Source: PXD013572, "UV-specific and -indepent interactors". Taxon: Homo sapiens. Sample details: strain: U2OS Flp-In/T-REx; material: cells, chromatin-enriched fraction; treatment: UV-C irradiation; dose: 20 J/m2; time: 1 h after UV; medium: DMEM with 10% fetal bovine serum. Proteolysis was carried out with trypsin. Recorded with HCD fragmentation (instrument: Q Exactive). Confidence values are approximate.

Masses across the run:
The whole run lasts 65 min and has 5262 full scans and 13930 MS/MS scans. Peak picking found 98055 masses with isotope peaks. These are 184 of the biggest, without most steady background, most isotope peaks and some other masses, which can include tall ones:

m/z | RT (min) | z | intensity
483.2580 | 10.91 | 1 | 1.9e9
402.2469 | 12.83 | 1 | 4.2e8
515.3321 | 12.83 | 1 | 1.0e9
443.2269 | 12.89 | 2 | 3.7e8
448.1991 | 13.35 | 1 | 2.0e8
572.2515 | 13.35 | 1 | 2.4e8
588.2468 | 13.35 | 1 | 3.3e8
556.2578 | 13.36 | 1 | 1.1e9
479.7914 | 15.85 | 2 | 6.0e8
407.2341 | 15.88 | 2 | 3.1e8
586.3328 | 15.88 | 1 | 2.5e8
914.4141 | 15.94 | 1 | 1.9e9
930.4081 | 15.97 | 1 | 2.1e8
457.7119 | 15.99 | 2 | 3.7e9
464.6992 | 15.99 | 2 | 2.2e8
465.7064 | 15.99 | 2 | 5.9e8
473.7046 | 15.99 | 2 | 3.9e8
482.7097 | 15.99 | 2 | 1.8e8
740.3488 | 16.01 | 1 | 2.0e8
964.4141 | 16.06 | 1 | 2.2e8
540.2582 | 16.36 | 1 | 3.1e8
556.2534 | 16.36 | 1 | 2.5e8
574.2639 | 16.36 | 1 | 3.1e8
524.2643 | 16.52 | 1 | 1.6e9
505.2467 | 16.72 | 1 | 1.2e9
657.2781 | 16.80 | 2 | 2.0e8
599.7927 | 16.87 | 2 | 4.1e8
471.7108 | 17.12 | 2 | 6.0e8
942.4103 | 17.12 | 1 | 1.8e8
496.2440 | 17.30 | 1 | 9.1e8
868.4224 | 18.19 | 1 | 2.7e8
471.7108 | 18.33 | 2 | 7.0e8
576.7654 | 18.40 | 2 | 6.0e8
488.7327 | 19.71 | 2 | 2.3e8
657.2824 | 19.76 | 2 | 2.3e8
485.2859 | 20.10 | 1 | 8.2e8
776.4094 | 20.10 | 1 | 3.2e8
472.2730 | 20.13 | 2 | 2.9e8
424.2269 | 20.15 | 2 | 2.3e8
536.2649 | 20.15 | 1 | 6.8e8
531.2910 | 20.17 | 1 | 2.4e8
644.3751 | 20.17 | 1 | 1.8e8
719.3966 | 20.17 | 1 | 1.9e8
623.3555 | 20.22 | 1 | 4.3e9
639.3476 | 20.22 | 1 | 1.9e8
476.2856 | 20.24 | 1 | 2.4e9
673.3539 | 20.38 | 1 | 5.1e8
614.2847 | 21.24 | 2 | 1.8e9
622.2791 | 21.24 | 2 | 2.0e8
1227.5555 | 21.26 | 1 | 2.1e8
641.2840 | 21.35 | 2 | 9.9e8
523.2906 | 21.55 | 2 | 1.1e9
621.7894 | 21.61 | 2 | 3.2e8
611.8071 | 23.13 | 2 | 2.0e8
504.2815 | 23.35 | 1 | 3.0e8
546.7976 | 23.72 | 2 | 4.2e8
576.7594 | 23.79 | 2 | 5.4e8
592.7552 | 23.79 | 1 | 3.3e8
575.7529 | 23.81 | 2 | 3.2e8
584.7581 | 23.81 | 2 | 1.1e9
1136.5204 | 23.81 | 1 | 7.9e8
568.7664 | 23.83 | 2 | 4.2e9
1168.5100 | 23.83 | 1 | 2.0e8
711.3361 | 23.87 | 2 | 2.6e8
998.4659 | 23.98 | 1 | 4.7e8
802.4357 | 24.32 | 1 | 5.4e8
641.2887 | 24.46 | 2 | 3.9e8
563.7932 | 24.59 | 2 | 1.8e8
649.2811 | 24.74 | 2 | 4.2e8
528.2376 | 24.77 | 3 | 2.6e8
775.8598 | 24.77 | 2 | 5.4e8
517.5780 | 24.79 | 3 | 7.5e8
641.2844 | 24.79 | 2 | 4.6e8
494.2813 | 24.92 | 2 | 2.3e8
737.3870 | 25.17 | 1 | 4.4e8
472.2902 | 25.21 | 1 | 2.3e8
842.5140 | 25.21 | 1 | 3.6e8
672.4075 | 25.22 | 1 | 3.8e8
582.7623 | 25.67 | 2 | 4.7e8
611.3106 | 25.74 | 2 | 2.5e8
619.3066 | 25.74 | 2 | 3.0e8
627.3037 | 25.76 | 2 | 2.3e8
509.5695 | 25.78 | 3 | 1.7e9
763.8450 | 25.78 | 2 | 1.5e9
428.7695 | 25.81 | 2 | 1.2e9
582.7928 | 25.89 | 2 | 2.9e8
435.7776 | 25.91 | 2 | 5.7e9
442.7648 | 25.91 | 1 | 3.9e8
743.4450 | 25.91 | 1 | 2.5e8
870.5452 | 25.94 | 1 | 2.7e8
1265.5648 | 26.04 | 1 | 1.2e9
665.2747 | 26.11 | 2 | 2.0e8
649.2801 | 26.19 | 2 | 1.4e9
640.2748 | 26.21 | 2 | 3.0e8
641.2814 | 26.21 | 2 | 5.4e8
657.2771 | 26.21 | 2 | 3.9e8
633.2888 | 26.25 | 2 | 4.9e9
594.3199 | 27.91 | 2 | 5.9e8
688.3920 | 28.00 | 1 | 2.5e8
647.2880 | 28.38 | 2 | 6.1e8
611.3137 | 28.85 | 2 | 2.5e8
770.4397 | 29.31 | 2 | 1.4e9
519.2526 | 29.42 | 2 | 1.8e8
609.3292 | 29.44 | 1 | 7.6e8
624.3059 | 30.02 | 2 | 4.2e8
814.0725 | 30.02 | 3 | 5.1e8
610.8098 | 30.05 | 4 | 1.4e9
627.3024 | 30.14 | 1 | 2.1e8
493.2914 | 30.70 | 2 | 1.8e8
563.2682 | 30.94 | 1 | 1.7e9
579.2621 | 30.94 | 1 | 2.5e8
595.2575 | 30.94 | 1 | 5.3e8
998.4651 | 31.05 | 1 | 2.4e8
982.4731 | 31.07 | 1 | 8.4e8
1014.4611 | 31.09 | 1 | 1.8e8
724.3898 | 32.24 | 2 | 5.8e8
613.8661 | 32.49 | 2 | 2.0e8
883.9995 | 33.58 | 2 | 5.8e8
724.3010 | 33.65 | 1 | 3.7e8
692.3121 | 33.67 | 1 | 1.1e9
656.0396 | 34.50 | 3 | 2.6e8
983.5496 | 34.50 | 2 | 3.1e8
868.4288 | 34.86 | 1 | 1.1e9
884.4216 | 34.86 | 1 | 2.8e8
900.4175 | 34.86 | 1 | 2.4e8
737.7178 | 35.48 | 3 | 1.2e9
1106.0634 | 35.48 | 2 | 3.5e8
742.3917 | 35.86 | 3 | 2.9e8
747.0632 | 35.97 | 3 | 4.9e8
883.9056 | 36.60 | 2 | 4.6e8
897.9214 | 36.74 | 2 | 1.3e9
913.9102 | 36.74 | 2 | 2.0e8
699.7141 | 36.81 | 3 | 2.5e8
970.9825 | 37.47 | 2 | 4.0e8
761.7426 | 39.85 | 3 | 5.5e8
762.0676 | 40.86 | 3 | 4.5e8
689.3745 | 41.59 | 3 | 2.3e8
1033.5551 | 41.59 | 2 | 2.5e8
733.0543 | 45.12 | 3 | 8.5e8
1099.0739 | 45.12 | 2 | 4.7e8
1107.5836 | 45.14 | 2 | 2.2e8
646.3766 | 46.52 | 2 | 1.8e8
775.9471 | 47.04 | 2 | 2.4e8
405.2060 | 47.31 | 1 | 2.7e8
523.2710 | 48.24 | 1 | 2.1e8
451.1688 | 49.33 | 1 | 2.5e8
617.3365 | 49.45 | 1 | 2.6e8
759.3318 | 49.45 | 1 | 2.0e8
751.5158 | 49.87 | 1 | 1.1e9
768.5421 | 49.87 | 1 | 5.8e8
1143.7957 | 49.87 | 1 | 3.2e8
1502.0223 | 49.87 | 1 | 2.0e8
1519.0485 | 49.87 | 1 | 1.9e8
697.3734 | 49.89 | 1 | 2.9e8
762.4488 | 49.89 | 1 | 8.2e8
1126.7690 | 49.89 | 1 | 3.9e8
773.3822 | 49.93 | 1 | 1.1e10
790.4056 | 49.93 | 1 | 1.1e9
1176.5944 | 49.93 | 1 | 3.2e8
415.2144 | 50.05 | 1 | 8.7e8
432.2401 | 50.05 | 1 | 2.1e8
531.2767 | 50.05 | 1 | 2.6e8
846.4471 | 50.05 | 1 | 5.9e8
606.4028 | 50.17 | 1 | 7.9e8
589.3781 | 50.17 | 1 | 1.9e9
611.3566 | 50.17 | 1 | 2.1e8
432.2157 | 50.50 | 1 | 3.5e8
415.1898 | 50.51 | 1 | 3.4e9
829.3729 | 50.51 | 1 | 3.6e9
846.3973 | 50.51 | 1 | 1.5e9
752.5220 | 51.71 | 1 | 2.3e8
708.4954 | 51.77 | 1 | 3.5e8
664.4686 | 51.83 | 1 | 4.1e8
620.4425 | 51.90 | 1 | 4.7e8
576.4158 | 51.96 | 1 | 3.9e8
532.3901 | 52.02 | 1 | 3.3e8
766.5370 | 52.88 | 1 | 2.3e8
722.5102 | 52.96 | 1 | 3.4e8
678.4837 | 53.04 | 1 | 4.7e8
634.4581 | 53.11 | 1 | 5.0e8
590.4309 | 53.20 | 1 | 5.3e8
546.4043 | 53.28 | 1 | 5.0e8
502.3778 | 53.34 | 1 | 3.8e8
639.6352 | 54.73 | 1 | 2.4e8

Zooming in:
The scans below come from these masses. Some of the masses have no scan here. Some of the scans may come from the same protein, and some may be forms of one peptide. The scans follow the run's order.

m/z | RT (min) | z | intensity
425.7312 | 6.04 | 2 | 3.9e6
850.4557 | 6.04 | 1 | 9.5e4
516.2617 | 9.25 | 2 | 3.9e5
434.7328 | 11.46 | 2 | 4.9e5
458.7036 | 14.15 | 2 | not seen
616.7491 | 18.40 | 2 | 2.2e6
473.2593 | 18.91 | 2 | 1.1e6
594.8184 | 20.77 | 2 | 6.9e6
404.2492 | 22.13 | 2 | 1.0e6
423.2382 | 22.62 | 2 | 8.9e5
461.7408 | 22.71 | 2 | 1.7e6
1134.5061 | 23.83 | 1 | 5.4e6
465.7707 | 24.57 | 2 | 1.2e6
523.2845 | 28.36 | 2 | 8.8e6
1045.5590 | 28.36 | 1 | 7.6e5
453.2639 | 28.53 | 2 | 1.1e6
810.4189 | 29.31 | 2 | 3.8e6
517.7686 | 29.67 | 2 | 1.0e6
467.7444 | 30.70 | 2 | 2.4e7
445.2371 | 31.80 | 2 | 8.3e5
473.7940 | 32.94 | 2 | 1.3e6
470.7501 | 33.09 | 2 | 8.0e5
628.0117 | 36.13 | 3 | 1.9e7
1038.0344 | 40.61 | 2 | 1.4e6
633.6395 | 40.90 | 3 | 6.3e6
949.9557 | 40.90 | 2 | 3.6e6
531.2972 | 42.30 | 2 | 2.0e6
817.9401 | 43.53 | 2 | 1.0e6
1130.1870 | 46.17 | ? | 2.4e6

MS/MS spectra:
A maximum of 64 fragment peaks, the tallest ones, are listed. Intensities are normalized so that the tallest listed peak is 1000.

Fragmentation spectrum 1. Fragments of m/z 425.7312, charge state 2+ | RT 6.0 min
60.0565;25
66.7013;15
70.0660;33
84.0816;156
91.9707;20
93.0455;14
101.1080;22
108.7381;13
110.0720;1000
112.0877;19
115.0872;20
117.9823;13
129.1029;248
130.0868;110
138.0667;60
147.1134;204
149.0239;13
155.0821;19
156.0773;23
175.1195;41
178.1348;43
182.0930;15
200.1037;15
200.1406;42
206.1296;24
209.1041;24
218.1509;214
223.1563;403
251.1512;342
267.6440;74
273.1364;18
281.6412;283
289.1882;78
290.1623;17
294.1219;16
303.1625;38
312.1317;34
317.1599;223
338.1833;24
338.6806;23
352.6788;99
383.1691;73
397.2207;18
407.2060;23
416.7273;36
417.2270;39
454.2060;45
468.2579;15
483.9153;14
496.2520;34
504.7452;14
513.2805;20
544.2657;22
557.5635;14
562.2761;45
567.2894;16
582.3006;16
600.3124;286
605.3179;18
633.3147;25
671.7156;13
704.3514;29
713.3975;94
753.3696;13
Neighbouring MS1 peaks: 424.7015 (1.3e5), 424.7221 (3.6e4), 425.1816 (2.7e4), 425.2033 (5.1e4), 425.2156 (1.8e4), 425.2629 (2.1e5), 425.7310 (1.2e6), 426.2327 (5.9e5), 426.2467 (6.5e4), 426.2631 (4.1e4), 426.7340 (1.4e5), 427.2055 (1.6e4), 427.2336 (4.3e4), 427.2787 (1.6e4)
Annotation: [(147.1134, "y1"), (218.1509, "y2"), (289.1882, "y3"), (513.2805, "y5"), (600.3124, "y6"), (713.3975, "y7"), (251.1512, "b2"), (338.1833, "b3"), (562.2761, "b5"), (281.6412, "b5++"), (633.3147, "b6"), (317.1599, "b6++"), (704.3514, "b7"), (352.6788, "b7++"), (129.1029, "y1-H2O"), (130.0868, "y1-NH3"), (200.1406, "y2-H2O"), (496.2520, "y5-NH3"), (582.3006, "y6-H2O"), (407.2060, "b4-H2O"), (544.2657, "b5-H2O"), (223.1563, "a2"), (605.3179, "a6"), (416.7273, "p-H2O++"), (209.1041, "int HA"), (294.1219, "int SSH-H2O"), (312.1317, "int SSH"), (383.1691, "int SSHA"), (84.0816, "immonium K-NH3"), (101.1080, "immonium K"), (110.0720, "immonium H")]
Top hit: HLSSHAAK (prob. 99%)

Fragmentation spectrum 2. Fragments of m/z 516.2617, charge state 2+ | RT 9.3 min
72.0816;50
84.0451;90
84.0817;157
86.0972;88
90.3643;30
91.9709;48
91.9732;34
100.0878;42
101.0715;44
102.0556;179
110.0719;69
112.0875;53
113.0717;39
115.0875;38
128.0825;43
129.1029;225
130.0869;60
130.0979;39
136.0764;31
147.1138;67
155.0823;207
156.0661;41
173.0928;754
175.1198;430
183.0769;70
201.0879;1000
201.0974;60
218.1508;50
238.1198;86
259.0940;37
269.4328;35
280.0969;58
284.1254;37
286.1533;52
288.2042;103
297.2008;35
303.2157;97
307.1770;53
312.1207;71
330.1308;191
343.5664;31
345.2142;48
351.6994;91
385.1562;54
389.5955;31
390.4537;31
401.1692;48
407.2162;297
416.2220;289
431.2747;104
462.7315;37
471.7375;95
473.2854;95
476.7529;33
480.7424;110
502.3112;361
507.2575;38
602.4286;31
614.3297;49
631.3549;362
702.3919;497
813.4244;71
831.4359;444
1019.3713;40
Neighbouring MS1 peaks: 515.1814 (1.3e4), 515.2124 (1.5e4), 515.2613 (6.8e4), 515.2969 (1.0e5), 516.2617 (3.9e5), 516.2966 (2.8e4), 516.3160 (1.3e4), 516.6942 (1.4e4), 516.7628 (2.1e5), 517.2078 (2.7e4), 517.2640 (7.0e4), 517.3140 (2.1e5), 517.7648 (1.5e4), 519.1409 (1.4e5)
Annotation: [(175.1198, "y1"), (303.2157, "y2"), (431.2747, "y3"), (502.3112, "y4"), (631.3549, "y5"), (702.3919, "y6"), (351.6994, "y6++"), (831.4359, "y7"), (416.2220, "y7++"), (480.7424, "y8++"), (201.0879, "b2"), (330.1308, "b3"), (401.1692, "b4"), (614.3297, "y5-NH3"), (307.1770, "y5-H2O++"), (813.4244, "y7-H2O"), (407.2162, "y7-H2O++"), (471.7375, "y8-H2O++"), (183.0769, "b2-H2O"), (312.1207, "b3-H2O"), (173.0928, "a2"), (507.2575, "p-H2O++"), (259.0940, "int EE"), (84.0451, "immonium E-H2O"), (84.0817, "immonium K-NH3"), (101.0715, "immonium Q"), (102.0556, "immonium E"), (112.0875, "immonium R-NH3")]
Top hit: AEEAEAQKR (prob. 99%)

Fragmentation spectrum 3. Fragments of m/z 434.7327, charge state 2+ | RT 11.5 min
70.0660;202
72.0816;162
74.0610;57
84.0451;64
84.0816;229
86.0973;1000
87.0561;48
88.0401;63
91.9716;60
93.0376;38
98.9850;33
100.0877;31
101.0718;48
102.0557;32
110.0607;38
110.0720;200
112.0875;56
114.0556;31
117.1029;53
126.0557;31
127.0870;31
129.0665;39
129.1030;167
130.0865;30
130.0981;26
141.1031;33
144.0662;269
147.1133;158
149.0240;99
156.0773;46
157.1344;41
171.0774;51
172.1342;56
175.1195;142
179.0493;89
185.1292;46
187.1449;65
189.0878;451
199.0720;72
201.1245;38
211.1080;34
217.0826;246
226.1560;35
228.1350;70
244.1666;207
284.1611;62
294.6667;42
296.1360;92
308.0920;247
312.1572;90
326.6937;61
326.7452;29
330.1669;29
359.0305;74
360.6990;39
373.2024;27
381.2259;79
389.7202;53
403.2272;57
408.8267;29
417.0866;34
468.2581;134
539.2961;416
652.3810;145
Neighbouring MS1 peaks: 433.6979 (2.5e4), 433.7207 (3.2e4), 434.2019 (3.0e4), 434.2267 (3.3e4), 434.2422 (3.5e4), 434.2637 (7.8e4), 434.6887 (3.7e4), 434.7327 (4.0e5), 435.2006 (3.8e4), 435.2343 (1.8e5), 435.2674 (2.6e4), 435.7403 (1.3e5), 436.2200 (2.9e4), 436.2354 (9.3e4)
Annotation: [(147.1133, "y1"), (244.1666, "y2"), (381.2259, "y3"), (468.2581, "y4"), (539.2961, "y5"), (652.3810, "y6"), (326.6937, "y6++"), (217.0826, "b2"), (330.1669, "b3"), (129.1030, "y1-H2O"), (130.0865, "y1-NH3"), (226.1560, "y2-H2O"), (199.0720, "b2-H2O"), (312.1572, "b3-H2O"), (88.0401, "a1"), (189.0878, "a2"), (157.1344, "int IA-CO"), (185.1292, "int IA"), (296.1360, "int ASH"), (70.0660, "immonium P"), (74.0610, "immonium T"), (84.0816, "immonium K-NH3"), (86.0973, "immonium L/I"), (110.0720, "immonium H")]
Top hit: DTIASHPK (prob. 99%)

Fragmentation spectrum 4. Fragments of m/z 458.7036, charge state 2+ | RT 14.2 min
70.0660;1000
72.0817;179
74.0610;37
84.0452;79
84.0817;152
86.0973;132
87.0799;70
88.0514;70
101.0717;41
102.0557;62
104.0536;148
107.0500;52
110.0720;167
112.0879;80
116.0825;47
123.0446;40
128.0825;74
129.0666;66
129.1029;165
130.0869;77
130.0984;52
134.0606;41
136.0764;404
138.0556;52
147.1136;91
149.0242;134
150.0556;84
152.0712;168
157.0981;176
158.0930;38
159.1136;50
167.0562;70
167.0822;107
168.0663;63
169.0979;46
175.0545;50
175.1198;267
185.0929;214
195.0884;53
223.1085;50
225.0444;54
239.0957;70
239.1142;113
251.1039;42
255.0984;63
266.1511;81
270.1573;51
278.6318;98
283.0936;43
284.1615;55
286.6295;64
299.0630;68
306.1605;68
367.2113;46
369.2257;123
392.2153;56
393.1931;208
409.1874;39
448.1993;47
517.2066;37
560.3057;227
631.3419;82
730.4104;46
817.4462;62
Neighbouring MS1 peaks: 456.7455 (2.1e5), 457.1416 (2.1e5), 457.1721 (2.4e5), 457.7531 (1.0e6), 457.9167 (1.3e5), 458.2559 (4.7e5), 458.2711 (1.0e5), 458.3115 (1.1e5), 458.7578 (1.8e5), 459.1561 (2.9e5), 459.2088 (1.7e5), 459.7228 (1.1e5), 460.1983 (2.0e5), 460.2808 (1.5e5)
Annotation: [(175.1198, "y1"), (409.1874, "y3"), (185.0929, "b2"), (393.1931, "b4"), (158.0930, "y1-NH3"), (167.0822, "b2-H2O"), (157.0981, "a2"), (70.0660, "immonium P"), (104.0536, "immonium M"), (110.0720, "immonium H"), (112.0879, "immonium R-NH3")]
Top hit: SPHADSM(ox)R (prob. 75%); or SPH(ox)ADSMR (prob. 20%)
The site of the modification is ambiguous.

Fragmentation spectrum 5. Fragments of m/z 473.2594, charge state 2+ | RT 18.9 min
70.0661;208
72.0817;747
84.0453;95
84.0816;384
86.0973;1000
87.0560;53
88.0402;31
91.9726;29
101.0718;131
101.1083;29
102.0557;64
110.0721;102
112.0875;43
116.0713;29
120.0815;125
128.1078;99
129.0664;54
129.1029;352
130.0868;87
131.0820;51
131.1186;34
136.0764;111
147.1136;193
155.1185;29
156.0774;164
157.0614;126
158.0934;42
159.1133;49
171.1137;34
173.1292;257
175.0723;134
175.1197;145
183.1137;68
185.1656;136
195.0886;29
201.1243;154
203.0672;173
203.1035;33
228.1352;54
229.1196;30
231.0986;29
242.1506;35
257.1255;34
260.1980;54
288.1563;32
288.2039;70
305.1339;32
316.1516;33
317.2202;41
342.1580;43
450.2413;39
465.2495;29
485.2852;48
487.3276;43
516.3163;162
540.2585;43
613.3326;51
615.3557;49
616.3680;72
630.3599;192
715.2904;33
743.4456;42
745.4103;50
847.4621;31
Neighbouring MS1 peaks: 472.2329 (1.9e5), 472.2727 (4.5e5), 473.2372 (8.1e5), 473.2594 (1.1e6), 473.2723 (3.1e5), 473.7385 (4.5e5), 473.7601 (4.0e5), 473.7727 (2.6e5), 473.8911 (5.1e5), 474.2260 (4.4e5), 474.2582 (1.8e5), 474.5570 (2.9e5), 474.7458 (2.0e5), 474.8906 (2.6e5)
Annotation: [(147.1136, "y1"), (260.1980, "y2"), (516.3163, "y5"), (630.3599, "y6"), (743.4456, "y7"), (203.0672, "b2"), (316.1516, "b3"), (129.1029, "y1-H2O"), (130.0868, "y1-NH3"), (613.3326, "y6-NH3"), (175.0723, "a2"), (288.1563, "a3"), (257.1255, "int GAQ"), (84.0453, "immonium Q-NH3"), (84.0816, "immonium K-NH3"), (86.0973, "immonium L/I"), (87.0560, "immonium N"), (88.0402, "immonium D"), (101.0718, "immonium Q"), (101.1083, "immonium K")]
Top hit: SDLNGAQIK (prob. 99%)

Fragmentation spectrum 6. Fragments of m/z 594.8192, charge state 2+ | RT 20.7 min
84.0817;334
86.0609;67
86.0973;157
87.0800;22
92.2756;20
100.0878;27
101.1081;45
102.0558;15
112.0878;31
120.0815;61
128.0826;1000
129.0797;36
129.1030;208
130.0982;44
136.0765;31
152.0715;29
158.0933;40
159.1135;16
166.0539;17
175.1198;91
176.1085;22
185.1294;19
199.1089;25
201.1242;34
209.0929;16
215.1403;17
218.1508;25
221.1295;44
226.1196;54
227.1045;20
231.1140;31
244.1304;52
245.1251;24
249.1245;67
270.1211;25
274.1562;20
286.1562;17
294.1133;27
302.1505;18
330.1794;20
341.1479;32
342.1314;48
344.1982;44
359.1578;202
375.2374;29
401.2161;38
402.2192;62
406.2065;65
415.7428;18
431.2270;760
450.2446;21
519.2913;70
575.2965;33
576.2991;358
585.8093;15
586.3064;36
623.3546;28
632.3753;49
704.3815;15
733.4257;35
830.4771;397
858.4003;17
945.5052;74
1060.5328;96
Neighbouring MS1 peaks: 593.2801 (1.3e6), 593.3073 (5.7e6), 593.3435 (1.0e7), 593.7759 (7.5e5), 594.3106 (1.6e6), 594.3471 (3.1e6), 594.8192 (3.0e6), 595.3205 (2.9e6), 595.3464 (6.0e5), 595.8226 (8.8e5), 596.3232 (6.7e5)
Annotation: [(175.1198, "y1"), (406.2065, "y4"), (519.2913, "y5"), (632.3753, "y6"), (733.4257, "y7"), (830.4771, "y8"), (415.7428, "y8++"), (945.5052, "y9"), (1060.5328, "y10"), (244.1304, "b2"), (359.1578, "b3"), (158.0933, "y1-NH3"), (302.1505, "y3-NH3"), (226.1196, "b2-H2O"), (227.1045, "b2-NH3"), (341.1479, "b3-H2O"), (342.1314, "b3-NH3"), (101.1081, "a1"), (585.8093, "p-H2O++"), (586.3064, "p-NH3++"), (84.0817, "immonium K-NH3"), (86.0973, "immonium L/I"), (112.0878, "immonium R-NH3")]
Top hit: KDDPTLLSSGR (prob. 99%)

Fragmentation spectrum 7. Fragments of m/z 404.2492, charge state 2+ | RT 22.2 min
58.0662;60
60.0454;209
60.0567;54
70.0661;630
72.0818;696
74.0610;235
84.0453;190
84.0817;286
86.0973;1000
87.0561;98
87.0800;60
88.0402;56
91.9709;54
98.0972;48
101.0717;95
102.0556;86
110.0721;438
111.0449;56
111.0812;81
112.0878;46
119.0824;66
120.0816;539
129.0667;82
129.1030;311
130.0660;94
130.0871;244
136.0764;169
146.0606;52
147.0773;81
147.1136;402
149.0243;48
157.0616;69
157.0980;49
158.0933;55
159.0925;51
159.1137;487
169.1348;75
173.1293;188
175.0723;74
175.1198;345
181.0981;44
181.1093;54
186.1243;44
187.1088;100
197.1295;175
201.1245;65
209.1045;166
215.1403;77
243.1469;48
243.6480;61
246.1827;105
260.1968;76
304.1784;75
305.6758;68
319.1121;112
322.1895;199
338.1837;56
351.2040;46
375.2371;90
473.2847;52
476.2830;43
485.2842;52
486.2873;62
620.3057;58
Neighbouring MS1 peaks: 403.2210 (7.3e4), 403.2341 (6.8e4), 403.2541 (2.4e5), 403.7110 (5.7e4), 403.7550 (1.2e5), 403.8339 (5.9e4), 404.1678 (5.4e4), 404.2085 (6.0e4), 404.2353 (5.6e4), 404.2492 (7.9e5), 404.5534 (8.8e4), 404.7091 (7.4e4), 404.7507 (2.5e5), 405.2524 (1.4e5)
Annotation: no assignments
Top hit: not identified

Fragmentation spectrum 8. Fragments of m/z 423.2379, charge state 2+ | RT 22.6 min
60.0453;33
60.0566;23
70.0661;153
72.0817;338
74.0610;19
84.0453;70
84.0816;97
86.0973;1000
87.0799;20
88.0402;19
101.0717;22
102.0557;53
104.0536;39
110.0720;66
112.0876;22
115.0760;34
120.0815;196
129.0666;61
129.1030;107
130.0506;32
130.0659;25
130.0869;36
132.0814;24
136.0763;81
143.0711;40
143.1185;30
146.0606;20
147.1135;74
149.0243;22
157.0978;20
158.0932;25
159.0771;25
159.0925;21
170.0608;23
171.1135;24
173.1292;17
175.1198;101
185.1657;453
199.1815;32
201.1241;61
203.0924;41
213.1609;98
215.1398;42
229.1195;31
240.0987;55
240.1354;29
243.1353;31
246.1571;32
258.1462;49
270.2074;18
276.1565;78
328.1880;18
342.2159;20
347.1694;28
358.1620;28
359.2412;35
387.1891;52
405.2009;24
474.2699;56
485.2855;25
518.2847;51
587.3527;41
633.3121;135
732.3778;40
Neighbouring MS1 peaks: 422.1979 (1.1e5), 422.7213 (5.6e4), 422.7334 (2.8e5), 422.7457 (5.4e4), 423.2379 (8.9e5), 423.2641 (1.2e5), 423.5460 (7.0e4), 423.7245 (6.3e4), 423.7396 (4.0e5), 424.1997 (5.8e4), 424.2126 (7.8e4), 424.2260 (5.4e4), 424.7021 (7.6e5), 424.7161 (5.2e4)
Annotation: [(147.1135, "y1"), (276.1565, "y2"), (405.2009, "y3"), (518.2847, "y4"), (633.3121, "y5"), (732.3778, "y6"), (213.1609, "b2"), (328.1880, "b3"), (129.1030, "y1-H2O"), (130.0869, "y1-NH3"), (258.1462, "y2-H2O"), (387.1891, "y3-H2O"), (185.1657, "a2"), (201.1241, "int DI-CO"), (215.1398, "int IE-CO"), (229.1195, "int DI"), (243.1353, "int IE"), (358.1620, "int DIE"), (72.0817, "immonium V"), (84.0453, "immonium E-H2O"), (84.0816, "immonium K-NH3"), (86.0973, "immonium L/I"), (88.0402, "immonium D"), (102.0557, "immonium E")]
Top hit: LVDIEEK (prob. 85%); or LVDEIEK (prob. 10%)
Another sequence also explains some of the peaks.

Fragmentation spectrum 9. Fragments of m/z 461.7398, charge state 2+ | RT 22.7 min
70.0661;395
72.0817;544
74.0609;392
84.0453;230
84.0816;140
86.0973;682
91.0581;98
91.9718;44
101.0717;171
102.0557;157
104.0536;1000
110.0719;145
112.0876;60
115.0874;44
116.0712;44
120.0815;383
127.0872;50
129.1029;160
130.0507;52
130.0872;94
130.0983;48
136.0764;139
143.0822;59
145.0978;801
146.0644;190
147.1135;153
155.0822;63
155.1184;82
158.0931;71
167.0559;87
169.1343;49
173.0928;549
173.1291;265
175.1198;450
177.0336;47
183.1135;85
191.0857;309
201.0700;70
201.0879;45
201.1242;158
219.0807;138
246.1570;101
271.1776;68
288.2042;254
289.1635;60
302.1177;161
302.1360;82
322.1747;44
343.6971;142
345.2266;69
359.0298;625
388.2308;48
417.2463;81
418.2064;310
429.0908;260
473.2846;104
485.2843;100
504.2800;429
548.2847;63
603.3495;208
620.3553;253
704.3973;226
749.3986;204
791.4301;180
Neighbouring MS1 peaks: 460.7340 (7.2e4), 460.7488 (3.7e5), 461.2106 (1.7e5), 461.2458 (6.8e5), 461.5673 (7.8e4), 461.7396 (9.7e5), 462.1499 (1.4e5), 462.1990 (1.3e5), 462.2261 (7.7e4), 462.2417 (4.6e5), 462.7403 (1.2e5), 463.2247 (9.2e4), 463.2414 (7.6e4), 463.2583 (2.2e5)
Annotation: [(175.1198, "y1"), (288.2042, "y2"), (417.2463, "y3"), (504.2800, "y4"), (603.3495, "y5"), (704.3973, "y6"), (791.4301, "y7"), (219.0807, "b2"), (158.0931, "y1-NH3"), (271.1776, "y2-NH3"), (343.6971, "y6-H2O++"), (201.0700, "b2-H2O"), (302.1177, "b3-H2O"), (191.0857, "a2"), (72.0817, "immonium V"), (74.0609, "immonium T"), (84.0453, "immonium E-H2O"), (86.0973, "immonium L/I"), (102.0557, "immonium E"), (104.0536, "immonium M"), (112.0876, "immonium R-NH3")]
Top hit: MSTVSELR (prob. 99%)

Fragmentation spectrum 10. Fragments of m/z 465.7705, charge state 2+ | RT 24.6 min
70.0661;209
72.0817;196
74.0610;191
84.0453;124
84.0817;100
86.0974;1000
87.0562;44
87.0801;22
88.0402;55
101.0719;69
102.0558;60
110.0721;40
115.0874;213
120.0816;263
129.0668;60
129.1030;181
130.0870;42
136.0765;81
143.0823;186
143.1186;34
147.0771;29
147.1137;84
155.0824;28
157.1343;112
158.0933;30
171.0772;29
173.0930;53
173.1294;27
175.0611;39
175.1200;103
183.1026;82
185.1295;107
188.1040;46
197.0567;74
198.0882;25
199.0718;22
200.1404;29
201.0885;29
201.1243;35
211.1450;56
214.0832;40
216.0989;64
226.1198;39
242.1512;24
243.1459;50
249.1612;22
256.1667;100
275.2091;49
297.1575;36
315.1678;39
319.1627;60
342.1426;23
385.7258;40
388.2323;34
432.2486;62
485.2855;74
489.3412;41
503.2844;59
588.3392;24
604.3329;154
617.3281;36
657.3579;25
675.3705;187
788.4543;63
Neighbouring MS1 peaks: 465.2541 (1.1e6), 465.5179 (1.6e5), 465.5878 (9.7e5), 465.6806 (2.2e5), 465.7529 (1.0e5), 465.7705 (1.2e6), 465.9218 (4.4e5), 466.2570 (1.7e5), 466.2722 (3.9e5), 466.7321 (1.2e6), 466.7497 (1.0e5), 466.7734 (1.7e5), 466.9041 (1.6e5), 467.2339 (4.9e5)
Annotation: [(147.1137, "y1"), (319.1627, "y3"), (432.2486, "y4"), (503.2844, "y5"), (604.3329, "y6"), (675.3705, "y7"), (788.4543, "y8"), (143.0823, "b2"), (256.1667, "b3"), (129.1030, "y1-H2O"), (130.0870, "y1-NH3"), (657.3579, "y7-H2O"), (385.7258, "y8-H2O++"), (115.0874, "a2"), (155.0824, "int AT-H2O"), (157.1343, "int AL-CO"), (173.0930, "int AT"), (185.1295, "int AL"), (242.1512, "int ALG"), (74.0610, "immonium T"), (84.0817, "immonium K-NH3"), (86.0974, "immonium L/I"), (88.0402, "immonium D")]
Top hit: AALATALGDK (prob. 99%)

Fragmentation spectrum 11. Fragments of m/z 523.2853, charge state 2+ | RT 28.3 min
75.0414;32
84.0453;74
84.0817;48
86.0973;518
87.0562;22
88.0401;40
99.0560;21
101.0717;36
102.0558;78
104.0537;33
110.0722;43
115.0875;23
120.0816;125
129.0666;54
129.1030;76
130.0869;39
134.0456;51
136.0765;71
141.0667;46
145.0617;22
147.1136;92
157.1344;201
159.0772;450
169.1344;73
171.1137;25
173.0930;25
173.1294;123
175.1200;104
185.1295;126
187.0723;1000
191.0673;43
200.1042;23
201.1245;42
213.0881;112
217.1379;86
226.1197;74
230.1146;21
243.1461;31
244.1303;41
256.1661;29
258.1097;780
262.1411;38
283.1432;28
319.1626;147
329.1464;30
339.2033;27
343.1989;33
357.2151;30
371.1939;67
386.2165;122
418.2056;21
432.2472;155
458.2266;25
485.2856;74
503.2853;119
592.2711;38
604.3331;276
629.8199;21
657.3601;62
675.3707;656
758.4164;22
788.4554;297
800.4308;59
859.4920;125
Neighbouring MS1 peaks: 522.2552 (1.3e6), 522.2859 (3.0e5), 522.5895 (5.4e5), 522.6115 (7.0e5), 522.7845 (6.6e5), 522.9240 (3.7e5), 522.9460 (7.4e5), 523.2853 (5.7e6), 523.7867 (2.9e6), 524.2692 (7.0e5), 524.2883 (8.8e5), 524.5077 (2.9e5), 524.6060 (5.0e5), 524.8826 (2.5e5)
Compared with scan 10, the neutral mass is about 115.03 Da heavier. Shared peaks include that scan's y1, y3, y4, y5, y6, y7 and y8. Moved by the same mass: that scan's b2 to 258.1097 (b3 here), b3 to 371.1939 (b4 here).
Annotation: [(147.1136, "y1"), (262.1411, "y2"), (319.1626, "y3"), (432.2472, "y4"), (503.2853, "y5"), (604.3331, "y6"), (675.3707, "y7"), (788.4554, "y8"), (859.4920, "y9"), (187.0723, "b2"), (258.1097, "b3"), (371.1939, "b4"), (129.1030, "y1-H2O"), (130.0869, "y1-NH3"), (244.1303, "y2-H2O"), (657.3601, "y7-H2O"), (386.2165, "y8-NH3++"), (88.0401, "a1"), (159.0772, "a2"), (230.1146, "a3"), (343.1989, "a4"), (157.1344, "int AL-CO"), (171.1137, "int LG"), (173.0930, "int AT"), (185.1295, "int AL"), (256.1661, "int AAL"), (357.2151, "int ALAT"), (84.0817, "immonium K-NH3"), (86.0973, "immonium L/I")]
Top hit: DAALATALGDK (prob. 99%)

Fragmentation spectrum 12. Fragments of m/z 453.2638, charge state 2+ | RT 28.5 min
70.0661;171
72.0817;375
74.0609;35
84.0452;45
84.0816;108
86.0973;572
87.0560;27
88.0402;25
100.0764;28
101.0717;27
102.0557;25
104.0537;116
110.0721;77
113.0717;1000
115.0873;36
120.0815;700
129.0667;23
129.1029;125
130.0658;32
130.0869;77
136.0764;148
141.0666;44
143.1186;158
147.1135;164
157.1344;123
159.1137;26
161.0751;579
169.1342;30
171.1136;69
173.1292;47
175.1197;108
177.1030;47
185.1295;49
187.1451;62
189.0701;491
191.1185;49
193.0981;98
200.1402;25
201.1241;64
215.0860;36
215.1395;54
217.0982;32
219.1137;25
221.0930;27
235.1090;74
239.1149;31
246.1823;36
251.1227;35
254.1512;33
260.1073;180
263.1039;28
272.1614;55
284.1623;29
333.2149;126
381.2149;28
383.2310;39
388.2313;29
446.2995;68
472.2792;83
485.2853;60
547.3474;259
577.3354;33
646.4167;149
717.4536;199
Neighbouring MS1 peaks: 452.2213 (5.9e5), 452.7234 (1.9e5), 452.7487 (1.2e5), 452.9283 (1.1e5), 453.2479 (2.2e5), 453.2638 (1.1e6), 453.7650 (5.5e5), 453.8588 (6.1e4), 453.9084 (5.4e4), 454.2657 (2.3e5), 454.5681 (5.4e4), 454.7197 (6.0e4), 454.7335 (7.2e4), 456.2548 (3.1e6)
Annotation: [(147.1135, "y1"), (246.1823, "y2"), (333.2149, "y3"), (446.2995, "y4"), (547.3474, "y5"), (646.4167, "y6"), (717.4536, "y7"), (189.0701, "b2"), (260.1073, "b3"), (129.1029, "y1-H2O"), (130.0869, "y1-NH3"), (215.1395, "y4-NH3++"), (161.0751, "a2"), (143.1186, "int AV-CO"), (171.1136, "int AV"), (173.1292, "int VT-CO"), (201.1241, "int VT"), (254.1512, "int AVT-H2O"), (272.1614, "int AVT"), (72.0817, "immonium V"), (74.0609, "immonium T"), (84.0816, "immonium K-NH3"), (86.0973, "immonium L/I"), (104.0537, "immonium M")]
Top hit: GMAVTISVK (prob. 99%)

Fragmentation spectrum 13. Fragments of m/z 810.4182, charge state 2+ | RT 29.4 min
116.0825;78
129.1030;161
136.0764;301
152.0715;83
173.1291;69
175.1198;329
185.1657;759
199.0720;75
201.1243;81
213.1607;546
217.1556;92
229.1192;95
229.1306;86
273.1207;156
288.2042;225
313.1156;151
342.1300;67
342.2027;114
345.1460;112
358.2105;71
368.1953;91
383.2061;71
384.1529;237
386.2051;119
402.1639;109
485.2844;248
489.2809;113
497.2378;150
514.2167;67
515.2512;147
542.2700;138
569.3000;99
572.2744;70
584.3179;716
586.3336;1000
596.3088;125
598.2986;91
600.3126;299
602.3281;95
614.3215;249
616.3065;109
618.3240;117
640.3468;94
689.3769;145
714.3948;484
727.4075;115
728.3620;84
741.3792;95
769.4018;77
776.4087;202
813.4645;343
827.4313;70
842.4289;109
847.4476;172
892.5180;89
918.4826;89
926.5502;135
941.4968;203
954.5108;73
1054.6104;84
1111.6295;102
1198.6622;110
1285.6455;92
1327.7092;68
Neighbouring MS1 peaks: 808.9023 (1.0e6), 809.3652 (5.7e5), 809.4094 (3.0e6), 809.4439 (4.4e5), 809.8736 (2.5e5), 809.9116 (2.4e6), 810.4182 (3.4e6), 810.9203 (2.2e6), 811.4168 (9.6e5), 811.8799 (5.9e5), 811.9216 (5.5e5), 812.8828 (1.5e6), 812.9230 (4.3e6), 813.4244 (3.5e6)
Annotation: [(175.1198, "y1"), (485.2844, "y4"), (614.3215, "y5"), (618.3240, "b6"), (596.3088, "y5-H2O"), (600.3126, "b6-H2O"), (728.3620, "b7-H2O"), (842.4289, "b8-NH3"), (136.0764, "immonium Y")]
Top hit: GQLVYGQLM(ox)EPVNR (prob. 90%)

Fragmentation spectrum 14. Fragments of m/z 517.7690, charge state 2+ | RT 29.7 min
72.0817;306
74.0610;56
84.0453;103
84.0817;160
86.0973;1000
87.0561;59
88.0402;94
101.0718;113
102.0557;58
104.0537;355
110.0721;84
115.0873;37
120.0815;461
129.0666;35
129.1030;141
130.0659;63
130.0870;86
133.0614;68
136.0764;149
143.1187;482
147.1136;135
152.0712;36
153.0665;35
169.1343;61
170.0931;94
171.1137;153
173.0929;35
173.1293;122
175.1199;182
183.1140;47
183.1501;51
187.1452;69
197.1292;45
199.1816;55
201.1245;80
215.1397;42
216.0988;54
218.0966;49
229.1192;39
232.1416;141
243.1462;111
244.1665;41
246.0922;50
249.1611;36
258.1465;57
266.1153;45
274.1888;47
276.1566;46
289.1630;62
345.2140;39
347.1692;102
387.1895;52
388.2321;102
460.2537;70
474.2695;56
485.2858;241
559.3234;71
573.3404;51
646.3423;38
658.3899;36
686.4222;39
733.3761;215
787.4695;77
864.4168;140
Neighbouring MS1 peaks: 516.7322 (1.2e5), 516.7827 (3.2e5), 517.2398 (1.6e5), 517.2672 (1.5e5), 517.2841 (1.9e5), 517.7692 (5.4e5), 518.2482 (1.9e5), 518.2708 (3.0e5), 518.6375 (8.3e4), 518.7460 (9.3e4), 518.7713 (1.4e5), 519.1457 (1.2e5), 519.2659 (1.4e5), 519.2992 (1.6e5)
Annotation: no assignments
Top hit: unidentified

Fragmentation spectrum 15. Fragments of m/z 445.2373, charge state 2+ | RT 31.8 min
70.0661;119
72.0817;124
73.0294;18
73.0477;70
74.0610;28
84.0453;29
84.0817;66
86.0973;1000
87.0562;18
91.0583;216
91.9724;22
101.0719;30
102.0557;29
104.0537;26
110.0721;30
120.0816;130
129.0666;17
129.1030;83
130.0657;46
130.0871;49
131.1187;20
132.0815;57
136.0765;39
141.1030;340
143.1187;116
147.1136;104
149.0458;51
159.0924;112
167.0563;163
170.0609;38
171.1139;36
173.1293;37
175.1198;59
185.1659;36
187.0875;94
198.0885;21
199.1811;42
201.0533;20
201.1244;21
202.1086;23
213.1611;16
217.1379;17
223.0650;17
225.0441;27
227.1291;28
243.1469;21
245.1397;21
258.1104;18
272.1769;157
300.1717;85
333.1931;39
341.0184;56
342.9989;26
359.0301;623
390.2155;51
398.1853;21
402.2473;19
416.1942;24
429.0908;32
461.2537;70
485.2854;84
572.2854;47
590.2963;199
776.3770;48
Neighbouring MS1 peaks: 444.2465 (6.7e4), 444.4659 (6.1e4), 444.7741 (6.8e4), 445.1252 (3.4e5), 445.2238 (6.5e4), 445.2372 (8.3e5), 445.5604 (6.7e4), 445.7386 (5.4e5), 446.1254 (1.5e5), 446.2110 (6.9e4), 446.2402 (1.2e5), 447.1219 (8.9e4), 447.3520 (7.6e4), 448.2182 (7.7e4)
Annotation: [(147.1136, "y1"), (333.1931, "y2"), (390.2155, "y3"), (461.2537, "y4"), (590.2963, "y5"), (776.3770, "y6"), (300.1717, "b2"), (129.1030, "y1-H2O"), (130.0871, "y1-NH3"), (572.2854, "y5-H2O"), (272.1769, "a2"), (258.1104, "int EAG"), (84.0453, "immonium E-H2O"), (84.0817, "immonium K-NH3"), (86.0973, "immonium L/I"), (102.0557, "immonium E"), (159.0924, "immonium W")]
Top hit: LWEAGWK (prob. 99%)

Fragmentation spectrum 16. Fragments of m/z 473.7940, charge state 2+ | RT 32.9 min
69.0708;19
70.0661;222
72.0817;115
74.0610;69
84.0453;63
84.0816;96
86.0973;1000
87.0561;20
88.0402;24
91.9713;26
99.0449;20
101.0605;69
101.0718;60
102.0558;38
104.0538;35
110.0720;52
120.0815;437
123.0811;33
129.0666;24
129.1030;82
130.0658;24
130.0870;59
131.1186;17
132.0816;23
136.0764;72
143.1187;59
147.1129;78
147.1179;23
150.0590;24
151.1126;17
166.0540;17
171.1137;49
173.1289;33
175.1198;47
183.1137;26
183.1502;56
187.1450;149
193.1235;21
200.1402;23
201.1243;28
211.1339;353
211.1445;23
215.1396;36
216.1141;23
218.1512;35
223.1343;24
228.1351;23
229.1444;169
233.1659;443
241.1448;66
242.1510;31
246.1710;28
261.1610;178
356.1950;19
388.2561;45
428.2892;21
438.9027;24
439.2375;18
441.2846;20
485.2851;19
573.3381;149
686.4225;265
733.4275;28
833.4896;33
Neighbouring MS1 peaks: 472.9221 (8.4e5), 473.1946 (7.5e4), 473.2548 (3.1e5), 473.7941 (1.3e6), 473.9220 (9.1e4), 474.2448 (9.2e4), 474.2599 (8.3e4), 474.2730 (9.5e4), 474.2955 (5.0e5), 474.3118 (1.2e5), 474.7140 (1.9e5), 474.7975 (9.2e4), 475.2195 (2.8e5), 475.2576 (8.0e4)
Annotation: [(147.1129, "y1"), (218.1512, "y2"), (388.2561, "y4"), (573.3381, "y6"), (686.4225, "y7"), (833.4896, "y8"), (261.1610, "b2"), (129.1030, "y1-H2O"), (130.0870, "y1-NH3"), (200.1402, "y2-H2O"), (201.1243, "y2-NH3"), (233.1659, "a2"), (143.1187, "int LG-CO"), (171.1137, "int LG"), (242.1510, "int GLA"), (356.1950, "int LGQG"), (84.0453, "immonium Q-NH3"), (84.0816, "immonium K-NH3"), (86.0973, "immonium L/I"), (101.0718, "immonium Q"), (120.0815, "immonium F")]
Top hit: LFLGQGLAK (prob. 99%)

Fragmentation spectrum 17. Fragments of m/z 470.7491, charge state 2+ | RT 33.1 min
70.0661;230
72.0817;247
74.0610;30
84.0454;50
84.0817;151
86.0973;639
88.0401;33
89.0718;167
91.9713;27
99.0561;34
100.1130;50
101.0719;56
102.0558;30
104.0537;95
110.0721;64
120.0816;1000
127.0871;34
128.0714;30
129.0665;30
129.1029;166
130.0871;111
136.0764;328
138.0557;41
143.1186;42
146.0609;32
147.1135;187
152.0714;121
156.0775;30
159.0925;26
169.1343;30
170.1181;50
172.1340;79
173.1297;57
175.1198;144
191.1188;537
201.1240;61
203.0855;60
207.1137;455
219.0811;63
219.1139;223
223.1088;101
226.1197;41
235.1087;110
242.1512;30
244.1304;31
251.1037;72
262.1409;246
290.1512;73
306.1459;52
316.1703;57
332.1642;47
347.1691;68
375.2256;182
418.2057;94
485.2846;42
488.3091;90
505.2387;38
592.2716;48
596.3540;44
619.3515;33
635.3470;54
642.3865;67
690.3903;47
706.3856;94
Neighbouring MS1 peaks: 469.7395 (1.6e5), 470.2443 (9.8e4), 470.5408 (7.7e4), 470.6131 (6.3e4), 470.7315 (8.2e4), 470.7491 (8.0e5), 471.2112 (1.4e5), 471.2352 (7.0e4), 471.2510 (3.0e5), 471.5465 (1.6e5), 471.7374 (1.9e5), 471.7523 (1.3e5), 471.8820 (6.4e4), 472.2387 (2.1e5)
Annotation: [(147.1135, "y1"), (262.1409, "y2"), (375.2256, "y3"), (706.3856, "y6"), (235.1087, "b2"), (332.1642, "b3"), (129.1029, "y1-H2O"), (130.0871, "y1-NH3"), (244.1304, "y2-H2O"), (207.1137, "a2"), (70.0661, "immonium P"), (84.0817, "immonium K-NH3"), (86.0973, "immonium L/I"), (88.0401, "immonium D"), (110.0721, "immonium H"), (120.0816, "immonium F")]
Top hit: SFPHPIDK (prob. 90%)

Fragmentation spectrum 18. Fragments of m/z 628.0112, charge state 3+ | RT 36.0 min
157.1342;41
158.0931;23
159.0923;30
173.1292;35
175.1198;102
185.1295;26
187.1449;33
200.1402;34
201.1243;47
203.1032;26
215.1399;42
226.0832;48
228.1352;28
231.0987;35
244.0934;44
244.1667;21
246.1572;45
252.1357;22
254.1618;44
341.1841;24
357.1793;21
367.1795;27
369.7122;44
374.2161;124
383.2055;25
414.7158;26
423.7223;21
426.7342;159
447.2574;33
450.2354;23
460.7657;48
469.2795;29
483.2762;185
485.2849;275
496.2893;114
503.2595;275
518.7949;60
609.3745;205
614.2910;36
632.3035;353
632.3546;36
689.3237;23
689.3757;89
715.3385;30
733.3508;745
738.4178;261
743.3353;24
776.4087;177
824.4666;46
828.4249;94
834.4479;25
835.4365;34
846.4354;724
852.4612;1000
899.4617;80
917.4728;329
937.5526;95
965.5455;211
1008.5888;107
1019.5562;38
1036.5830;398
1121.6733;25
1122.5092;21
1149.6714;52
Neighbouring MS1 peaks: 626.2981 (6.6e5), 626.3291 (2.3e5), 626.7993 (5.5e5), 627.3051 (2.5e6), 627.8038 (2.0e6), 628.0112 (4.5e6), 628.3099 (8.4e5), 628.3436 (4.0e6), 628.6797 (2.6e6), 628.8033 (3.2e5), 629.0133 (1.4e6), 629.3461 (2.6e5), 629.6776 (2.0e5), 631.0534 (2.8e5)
Annotation: no assignments
Top hit: no confident match

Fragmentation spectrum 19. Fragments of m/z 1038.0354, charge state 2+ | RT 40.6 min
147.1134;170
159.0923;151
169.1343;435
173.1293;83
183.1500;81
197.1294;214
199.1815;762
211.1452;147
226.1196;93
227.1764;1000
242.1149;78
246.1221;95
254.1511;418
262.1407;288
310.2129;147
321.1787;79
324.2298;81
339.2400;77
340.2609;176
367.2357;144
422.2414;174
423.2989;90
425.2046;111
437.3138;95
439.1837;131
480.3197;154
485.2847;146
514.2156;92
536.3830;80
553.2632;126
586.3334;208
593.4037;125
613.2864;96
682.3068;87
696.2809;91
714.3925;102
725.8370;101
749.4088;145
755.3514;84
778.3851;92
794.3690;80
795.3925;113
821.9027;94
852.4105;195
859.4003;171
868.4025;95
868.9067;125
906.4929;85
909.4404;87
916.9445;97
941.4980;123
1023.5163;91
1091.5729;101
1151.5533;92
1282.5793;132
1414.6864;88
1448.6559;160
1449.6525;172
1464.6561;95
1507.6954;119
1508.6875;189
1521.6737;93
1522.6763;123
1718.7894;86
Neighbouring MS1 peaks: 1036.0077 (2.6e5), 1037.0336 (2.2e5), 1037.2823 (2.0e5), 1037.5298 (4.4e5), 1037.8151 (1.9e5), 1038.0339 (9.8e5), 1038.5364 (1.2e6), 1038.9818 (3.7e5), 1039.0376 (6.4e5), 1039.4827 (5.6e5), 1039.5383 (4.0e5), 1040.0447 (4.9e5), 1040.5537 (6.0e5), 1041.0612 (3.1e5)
Annotation: no assignments
Top hit: no confident match

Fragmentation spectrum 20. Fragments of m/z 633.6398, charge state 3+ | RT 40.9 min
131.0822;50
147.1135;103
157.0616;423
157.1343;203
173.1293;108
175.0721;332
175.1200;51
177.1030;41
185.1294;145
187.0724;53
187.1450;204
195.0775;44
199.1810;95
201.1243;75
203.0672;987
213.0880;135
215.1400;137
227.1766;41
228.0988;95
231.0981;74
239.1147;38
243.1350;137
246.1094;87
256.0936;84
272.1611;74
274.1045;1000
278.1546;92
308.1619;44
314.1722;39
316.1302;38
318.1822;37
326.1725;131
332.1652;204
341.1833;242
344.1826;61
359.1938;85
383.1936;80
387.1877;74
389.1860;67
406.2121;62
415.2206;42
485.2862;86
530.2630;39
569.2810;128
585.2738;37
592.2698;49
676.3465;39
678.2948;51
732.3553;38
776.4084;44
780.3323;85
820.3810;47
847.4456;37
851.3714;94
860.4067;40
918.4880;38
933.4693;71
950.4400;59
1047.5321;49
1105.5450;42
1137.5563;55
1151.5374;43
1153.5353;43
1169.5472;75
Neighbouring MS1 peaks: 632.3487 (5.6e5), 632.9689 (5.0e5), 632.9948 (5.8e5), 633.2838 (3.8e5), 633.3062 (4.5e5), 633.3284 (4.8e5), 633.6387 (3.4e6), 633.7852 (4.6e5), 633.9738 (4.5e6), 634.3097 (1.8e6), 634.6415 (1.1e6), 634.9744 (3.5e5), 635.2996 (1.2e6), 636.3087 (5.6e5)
Annotation: [(147.1135, "y1"), (585.2738, "y4"), (1169.5472, "y9"), (203.0672, "b2"), (274.1045, "b3"), (387.1877, "b4"), (1047.5321, "b10"), (1105.5450, "y9-CH4SO"), (256.0936, "b3-H2O"), (175.0721, "a2"), (246.1094, "a3"), (359.1938, "a4"), (272.1611, "int TLG"), (314.1722, "int ALE"), (318.1822, "int LGF"), (326.1725, "int LET-H2O"), (344.1826, "int LET"), (415.2206, "int ALET")]
Top hit: SDALETLGFLNH(ox)YQM(ox)K (prob. 35%)

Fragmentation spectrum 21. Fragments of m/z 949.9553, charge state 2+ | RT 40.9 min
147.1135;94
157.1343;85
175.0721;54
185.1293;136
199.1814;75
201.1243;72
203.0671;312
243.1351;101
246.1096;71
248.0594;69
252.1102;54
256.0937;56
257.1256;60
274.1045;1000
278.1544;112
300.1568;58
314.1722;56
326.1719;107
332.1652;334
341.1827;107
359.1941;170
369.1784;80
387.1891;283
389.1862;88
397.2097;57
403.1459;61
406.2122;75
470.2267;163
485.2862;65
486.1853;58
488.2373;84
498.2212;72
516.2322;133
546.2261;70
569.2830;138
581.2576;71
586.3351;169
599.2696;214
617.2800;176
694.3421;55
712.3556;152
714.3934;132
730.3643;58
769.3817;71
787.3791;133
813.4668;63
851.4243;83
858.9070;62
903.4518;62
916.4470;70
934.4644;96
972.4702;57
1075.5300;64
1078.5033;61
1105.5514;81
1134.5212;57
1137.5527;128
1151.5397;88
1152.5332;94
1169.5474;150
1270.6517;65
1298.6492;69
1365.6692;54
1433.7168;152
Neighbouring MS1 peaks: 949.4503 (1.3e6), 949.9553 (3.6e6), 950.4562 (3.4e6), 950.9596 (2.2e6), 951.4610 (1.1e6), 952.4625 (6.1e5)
Annotation: [(147.1135, "y1"), (1169.5474, "y9"), (203.0671, "b2"), (274.1045, "b3"), (387.1891, "b4"), (516.2322, "b5"), (617.2800, "b6"), (730.3643, "b7"), (787.3791, "b8"), (934.4644, "b9"), (1105.5514, "y9-CH4SO"), (1365.6692, "y11-H2O"), (256.0937, "b3-H2O"), (369.1784, "b4-H2O"), (498.2212, "b5-H2O"), (599.2696, "b6-H2O"), (712.3556, "b7-H2O"), (769.3817, "b8-H2O"), (916.4470, "b9-H2O"), (175.0721, "a2"), (246.1096, "a3"), (359.1941, "a4"), (488.2373, "a5"), (157.1343, "int AL-CO"), (185.1293, "int AL"), (243.1351, "int LE"), (300.1568, "int DAL"), (314.1722, "int ALE")]
Top hit: SDALETLGFLNH(ox)YQM(ox)K (prob. 60%)

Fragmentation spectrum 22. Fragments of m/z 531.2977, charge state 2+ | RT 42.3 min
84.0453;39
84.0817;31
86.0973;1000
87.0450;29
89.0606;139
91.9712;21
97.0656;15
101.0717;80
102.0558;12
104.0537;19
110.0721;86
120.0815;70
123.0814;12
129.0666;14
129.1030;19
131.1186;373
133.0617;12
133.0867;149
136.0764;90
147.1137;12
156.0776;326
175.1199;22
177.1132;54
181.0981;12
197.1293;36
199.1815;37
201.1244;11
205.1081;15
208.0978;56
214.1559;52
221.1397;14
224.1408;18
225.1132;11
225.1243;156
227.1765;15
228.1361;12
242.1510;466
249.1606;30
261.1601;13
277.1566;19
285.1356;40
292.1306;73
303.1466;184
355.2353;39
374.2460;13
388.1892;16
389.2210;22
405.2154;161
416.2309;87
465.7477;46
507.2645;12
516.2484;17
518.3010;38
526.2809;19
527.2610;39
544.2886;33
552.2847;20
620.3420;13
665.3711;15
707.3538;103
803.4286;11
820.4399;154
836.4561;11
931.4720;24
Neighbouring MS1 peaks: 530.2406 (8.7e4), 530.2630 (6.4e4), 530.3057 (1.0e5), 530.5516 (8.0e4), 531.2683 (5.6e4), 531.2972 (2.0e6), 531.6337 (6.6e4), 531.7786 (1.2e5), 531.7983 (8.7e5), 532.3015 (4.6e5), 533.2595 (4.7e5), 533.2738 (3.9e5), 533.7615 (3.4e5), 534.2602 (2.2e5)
Annotation: [(156.0776, "y1"), (303.1466, "y2"), (416.2309, "y3"), (544.2886, "y4"), (707.3538, "y5"), (820.4399, "y6"), (242.1510, "b2"), (355.2353, "b3"), (518.3010, "b4"), (285.1356, "y2-H2O"), (526.2809, "y4-H2O"), (527.2610, "y4-NH3"), (931.4720, "y7-NH3"), (224.1408, "b2-H2O"), (225.1243, "b2-NH3"), (214.1559, "a2"), (249.1606, "int LY-CO"), (261.1601, "int LF"), (277.1566, "int LY"), (292.1306, "int YQ"), (389.2210, "int QLF"), (405.2154, "int QLY"), (552.2847, "int YQLF"), (84.0453, "immonium Q-NH3"), (86.0973, "immonium L/I"), (101.0717, "immonium Q"), (110.0721, "immonium H"), (120.0815, "immonium F"), (136.0764, "immonium Y")]
Top hit: LQLYQLFH (prob. 99%)

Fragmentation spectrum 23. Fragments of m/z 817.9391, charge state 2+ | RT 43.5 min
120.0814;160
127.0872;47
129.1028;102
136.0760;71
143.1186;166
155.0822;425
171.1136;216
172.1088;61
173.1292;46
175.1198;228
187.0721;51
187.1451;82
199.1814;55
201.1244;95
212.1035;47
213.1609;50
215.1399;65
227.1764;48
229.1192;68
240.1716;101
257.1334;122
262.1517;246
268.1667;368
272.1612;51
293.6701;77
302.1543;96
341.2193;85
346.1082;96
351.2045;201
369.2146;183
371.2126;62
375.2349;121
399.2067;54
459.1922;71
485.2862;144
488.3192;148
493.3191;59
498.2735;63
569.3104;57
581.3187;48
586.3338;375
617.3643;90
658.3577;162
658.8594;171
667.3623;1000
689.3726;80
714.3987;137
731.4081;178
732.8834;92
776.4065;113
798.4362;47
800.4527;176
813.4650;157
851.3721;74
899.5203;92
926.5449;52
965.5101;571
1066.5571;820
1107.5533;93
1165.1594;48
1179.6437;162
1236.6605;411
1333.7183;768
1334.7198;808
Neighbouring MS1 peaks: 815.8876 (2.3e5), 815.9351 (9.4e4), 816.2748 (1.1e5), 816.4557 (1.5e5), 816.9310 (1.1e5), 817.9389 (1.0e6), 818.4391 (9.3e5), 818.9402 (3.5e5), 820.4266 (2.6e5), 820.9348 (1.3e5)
Annotation: [(175.1198, "y1"), (262.1517, "y2"), (375.2349, "y3"), (488.3192, "y4"), (617.3643, "y5"), (731.4081, "y6"), (965.5101, "y8"), (1066.5571, "y9"), (1179.6437, "y10"), (1236.6605, "y11"), (1333.7183, "y12"), (667.3623, "y12++"), (732.8834, "y13++"), (171.1136, "b2"), (302.1543, "b3"), (399.2067, "b4"), (569.3104, "b6"), (581.3187, "y10-H2O++"), (658.3577, "y12-H2O++"), (143.1186, "a2"), (371.2126, "a4"), (127.0872, "int PG-CO"), (155.0822, "int PG"), (173.1292, "int IS-CO"), (187.1451, "int LT-CO"), (199.1814, "int LI-CO"), (201.1244, "int IS"), (215.1399, "int LT"), (227.1764, "int LI"), (268.1667, "int PGL"), (272.1612, "int GLT"), (369.2146, "int PGLT"), (120.0814, "immonium F"), (658.8594, "y12-H2O++ 13C"), (1334.7198, "y12 13C")]
Top hit: GLMPGLTFSNELISR (prob. 99%)

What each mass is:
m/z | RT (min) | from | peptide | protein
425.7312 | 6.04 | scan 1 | HLSSHAAK | FN3KRP
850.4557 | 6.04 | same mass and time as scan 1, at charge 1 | HLSSHAAK | FN3KRP
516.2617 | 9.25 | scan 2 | AEEAEAQKR | PLEC
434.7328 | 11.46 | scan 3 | DTIASHPK | RASA4 (or a close relative)
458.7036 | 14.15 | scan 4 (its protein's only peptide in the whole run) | SPHADSM(ox)R (site uncertain) | RASGRF1 (rests on one peptide)
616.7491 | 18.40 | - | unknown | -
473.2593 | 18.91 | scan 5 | SDLNGAQIK | LMNB1
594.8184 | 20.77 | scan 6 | KDDPTLLSSGR | PCMT1
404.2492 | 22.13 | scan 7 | unknown | -
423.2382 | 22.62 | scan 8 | LVDIEEK | RASA4 (or a close relative)
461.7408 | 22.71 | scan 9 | MSTVSELR | KIF2C
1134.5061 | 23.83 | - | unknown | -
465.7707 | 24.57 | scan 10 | AALATALGDK | LMNB1
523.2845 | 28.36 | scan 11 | DAALATALGDK | LMNB1
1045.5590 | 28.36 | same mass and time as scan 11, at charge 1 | DAALATALGDK | LMNB1
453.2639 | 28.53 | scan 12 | GMAVTISVK | IL18
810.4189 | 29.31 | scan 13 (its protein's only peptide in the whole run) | GQLVYGQLM(ox)EPVNR | FAM171B (rests on one peptide)
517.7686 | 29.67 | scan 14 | unknown | -
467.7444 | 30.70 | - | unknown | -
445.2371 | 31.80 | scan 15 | LWEAGWK | XRN2
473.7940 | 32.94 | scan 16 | LFLGQGLAK | RASA4 (or a close relative)
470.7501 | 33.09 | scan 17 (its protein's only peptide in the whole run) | SFPHPIDK | SOS1 (rests on one peptide)
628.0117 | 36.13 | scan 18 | unknown | -
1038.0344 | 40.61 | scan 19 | unknown | -
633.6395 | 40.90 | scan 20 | SDALETLGFLNH(ox)YQM(ox)K (only a guess) | HNRNPL, if the peptide is right
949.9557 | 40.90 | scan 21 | SDALETLGFLNH(ox)YQM(ox)K (uncertain) | HNRNPL, if the peptide is right
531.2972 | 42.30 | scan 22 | LQLYQLFH | FN3KRP
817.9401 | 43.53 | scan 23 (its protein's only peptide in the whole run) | GLMPGLTFSNELISR | RRM2B (or a close relative) (rests on one peptide)
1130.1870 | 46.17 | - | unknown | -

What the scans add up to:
- Scans 1 and 22: 2 peptides of Ketosamine-3-kinase (FN3KRP, Q9HA64). These scans cover residues 95-102 and 277-284 of its 309 residues.
- Scans 3, 8 and 16: 3 peptides of Ras GTPase-activating protein 4 (RASA4, O43374). These scans cover residues 92-99, 313-321 and 546-552 of its 803 residues. Each could also come from a close relative.
- Scans 5, 10 and 11: 3 peptides of Lamin-B1 (LMNB1, P20700). These scans cover residues 126-134 and 146-156 of its 586 residues.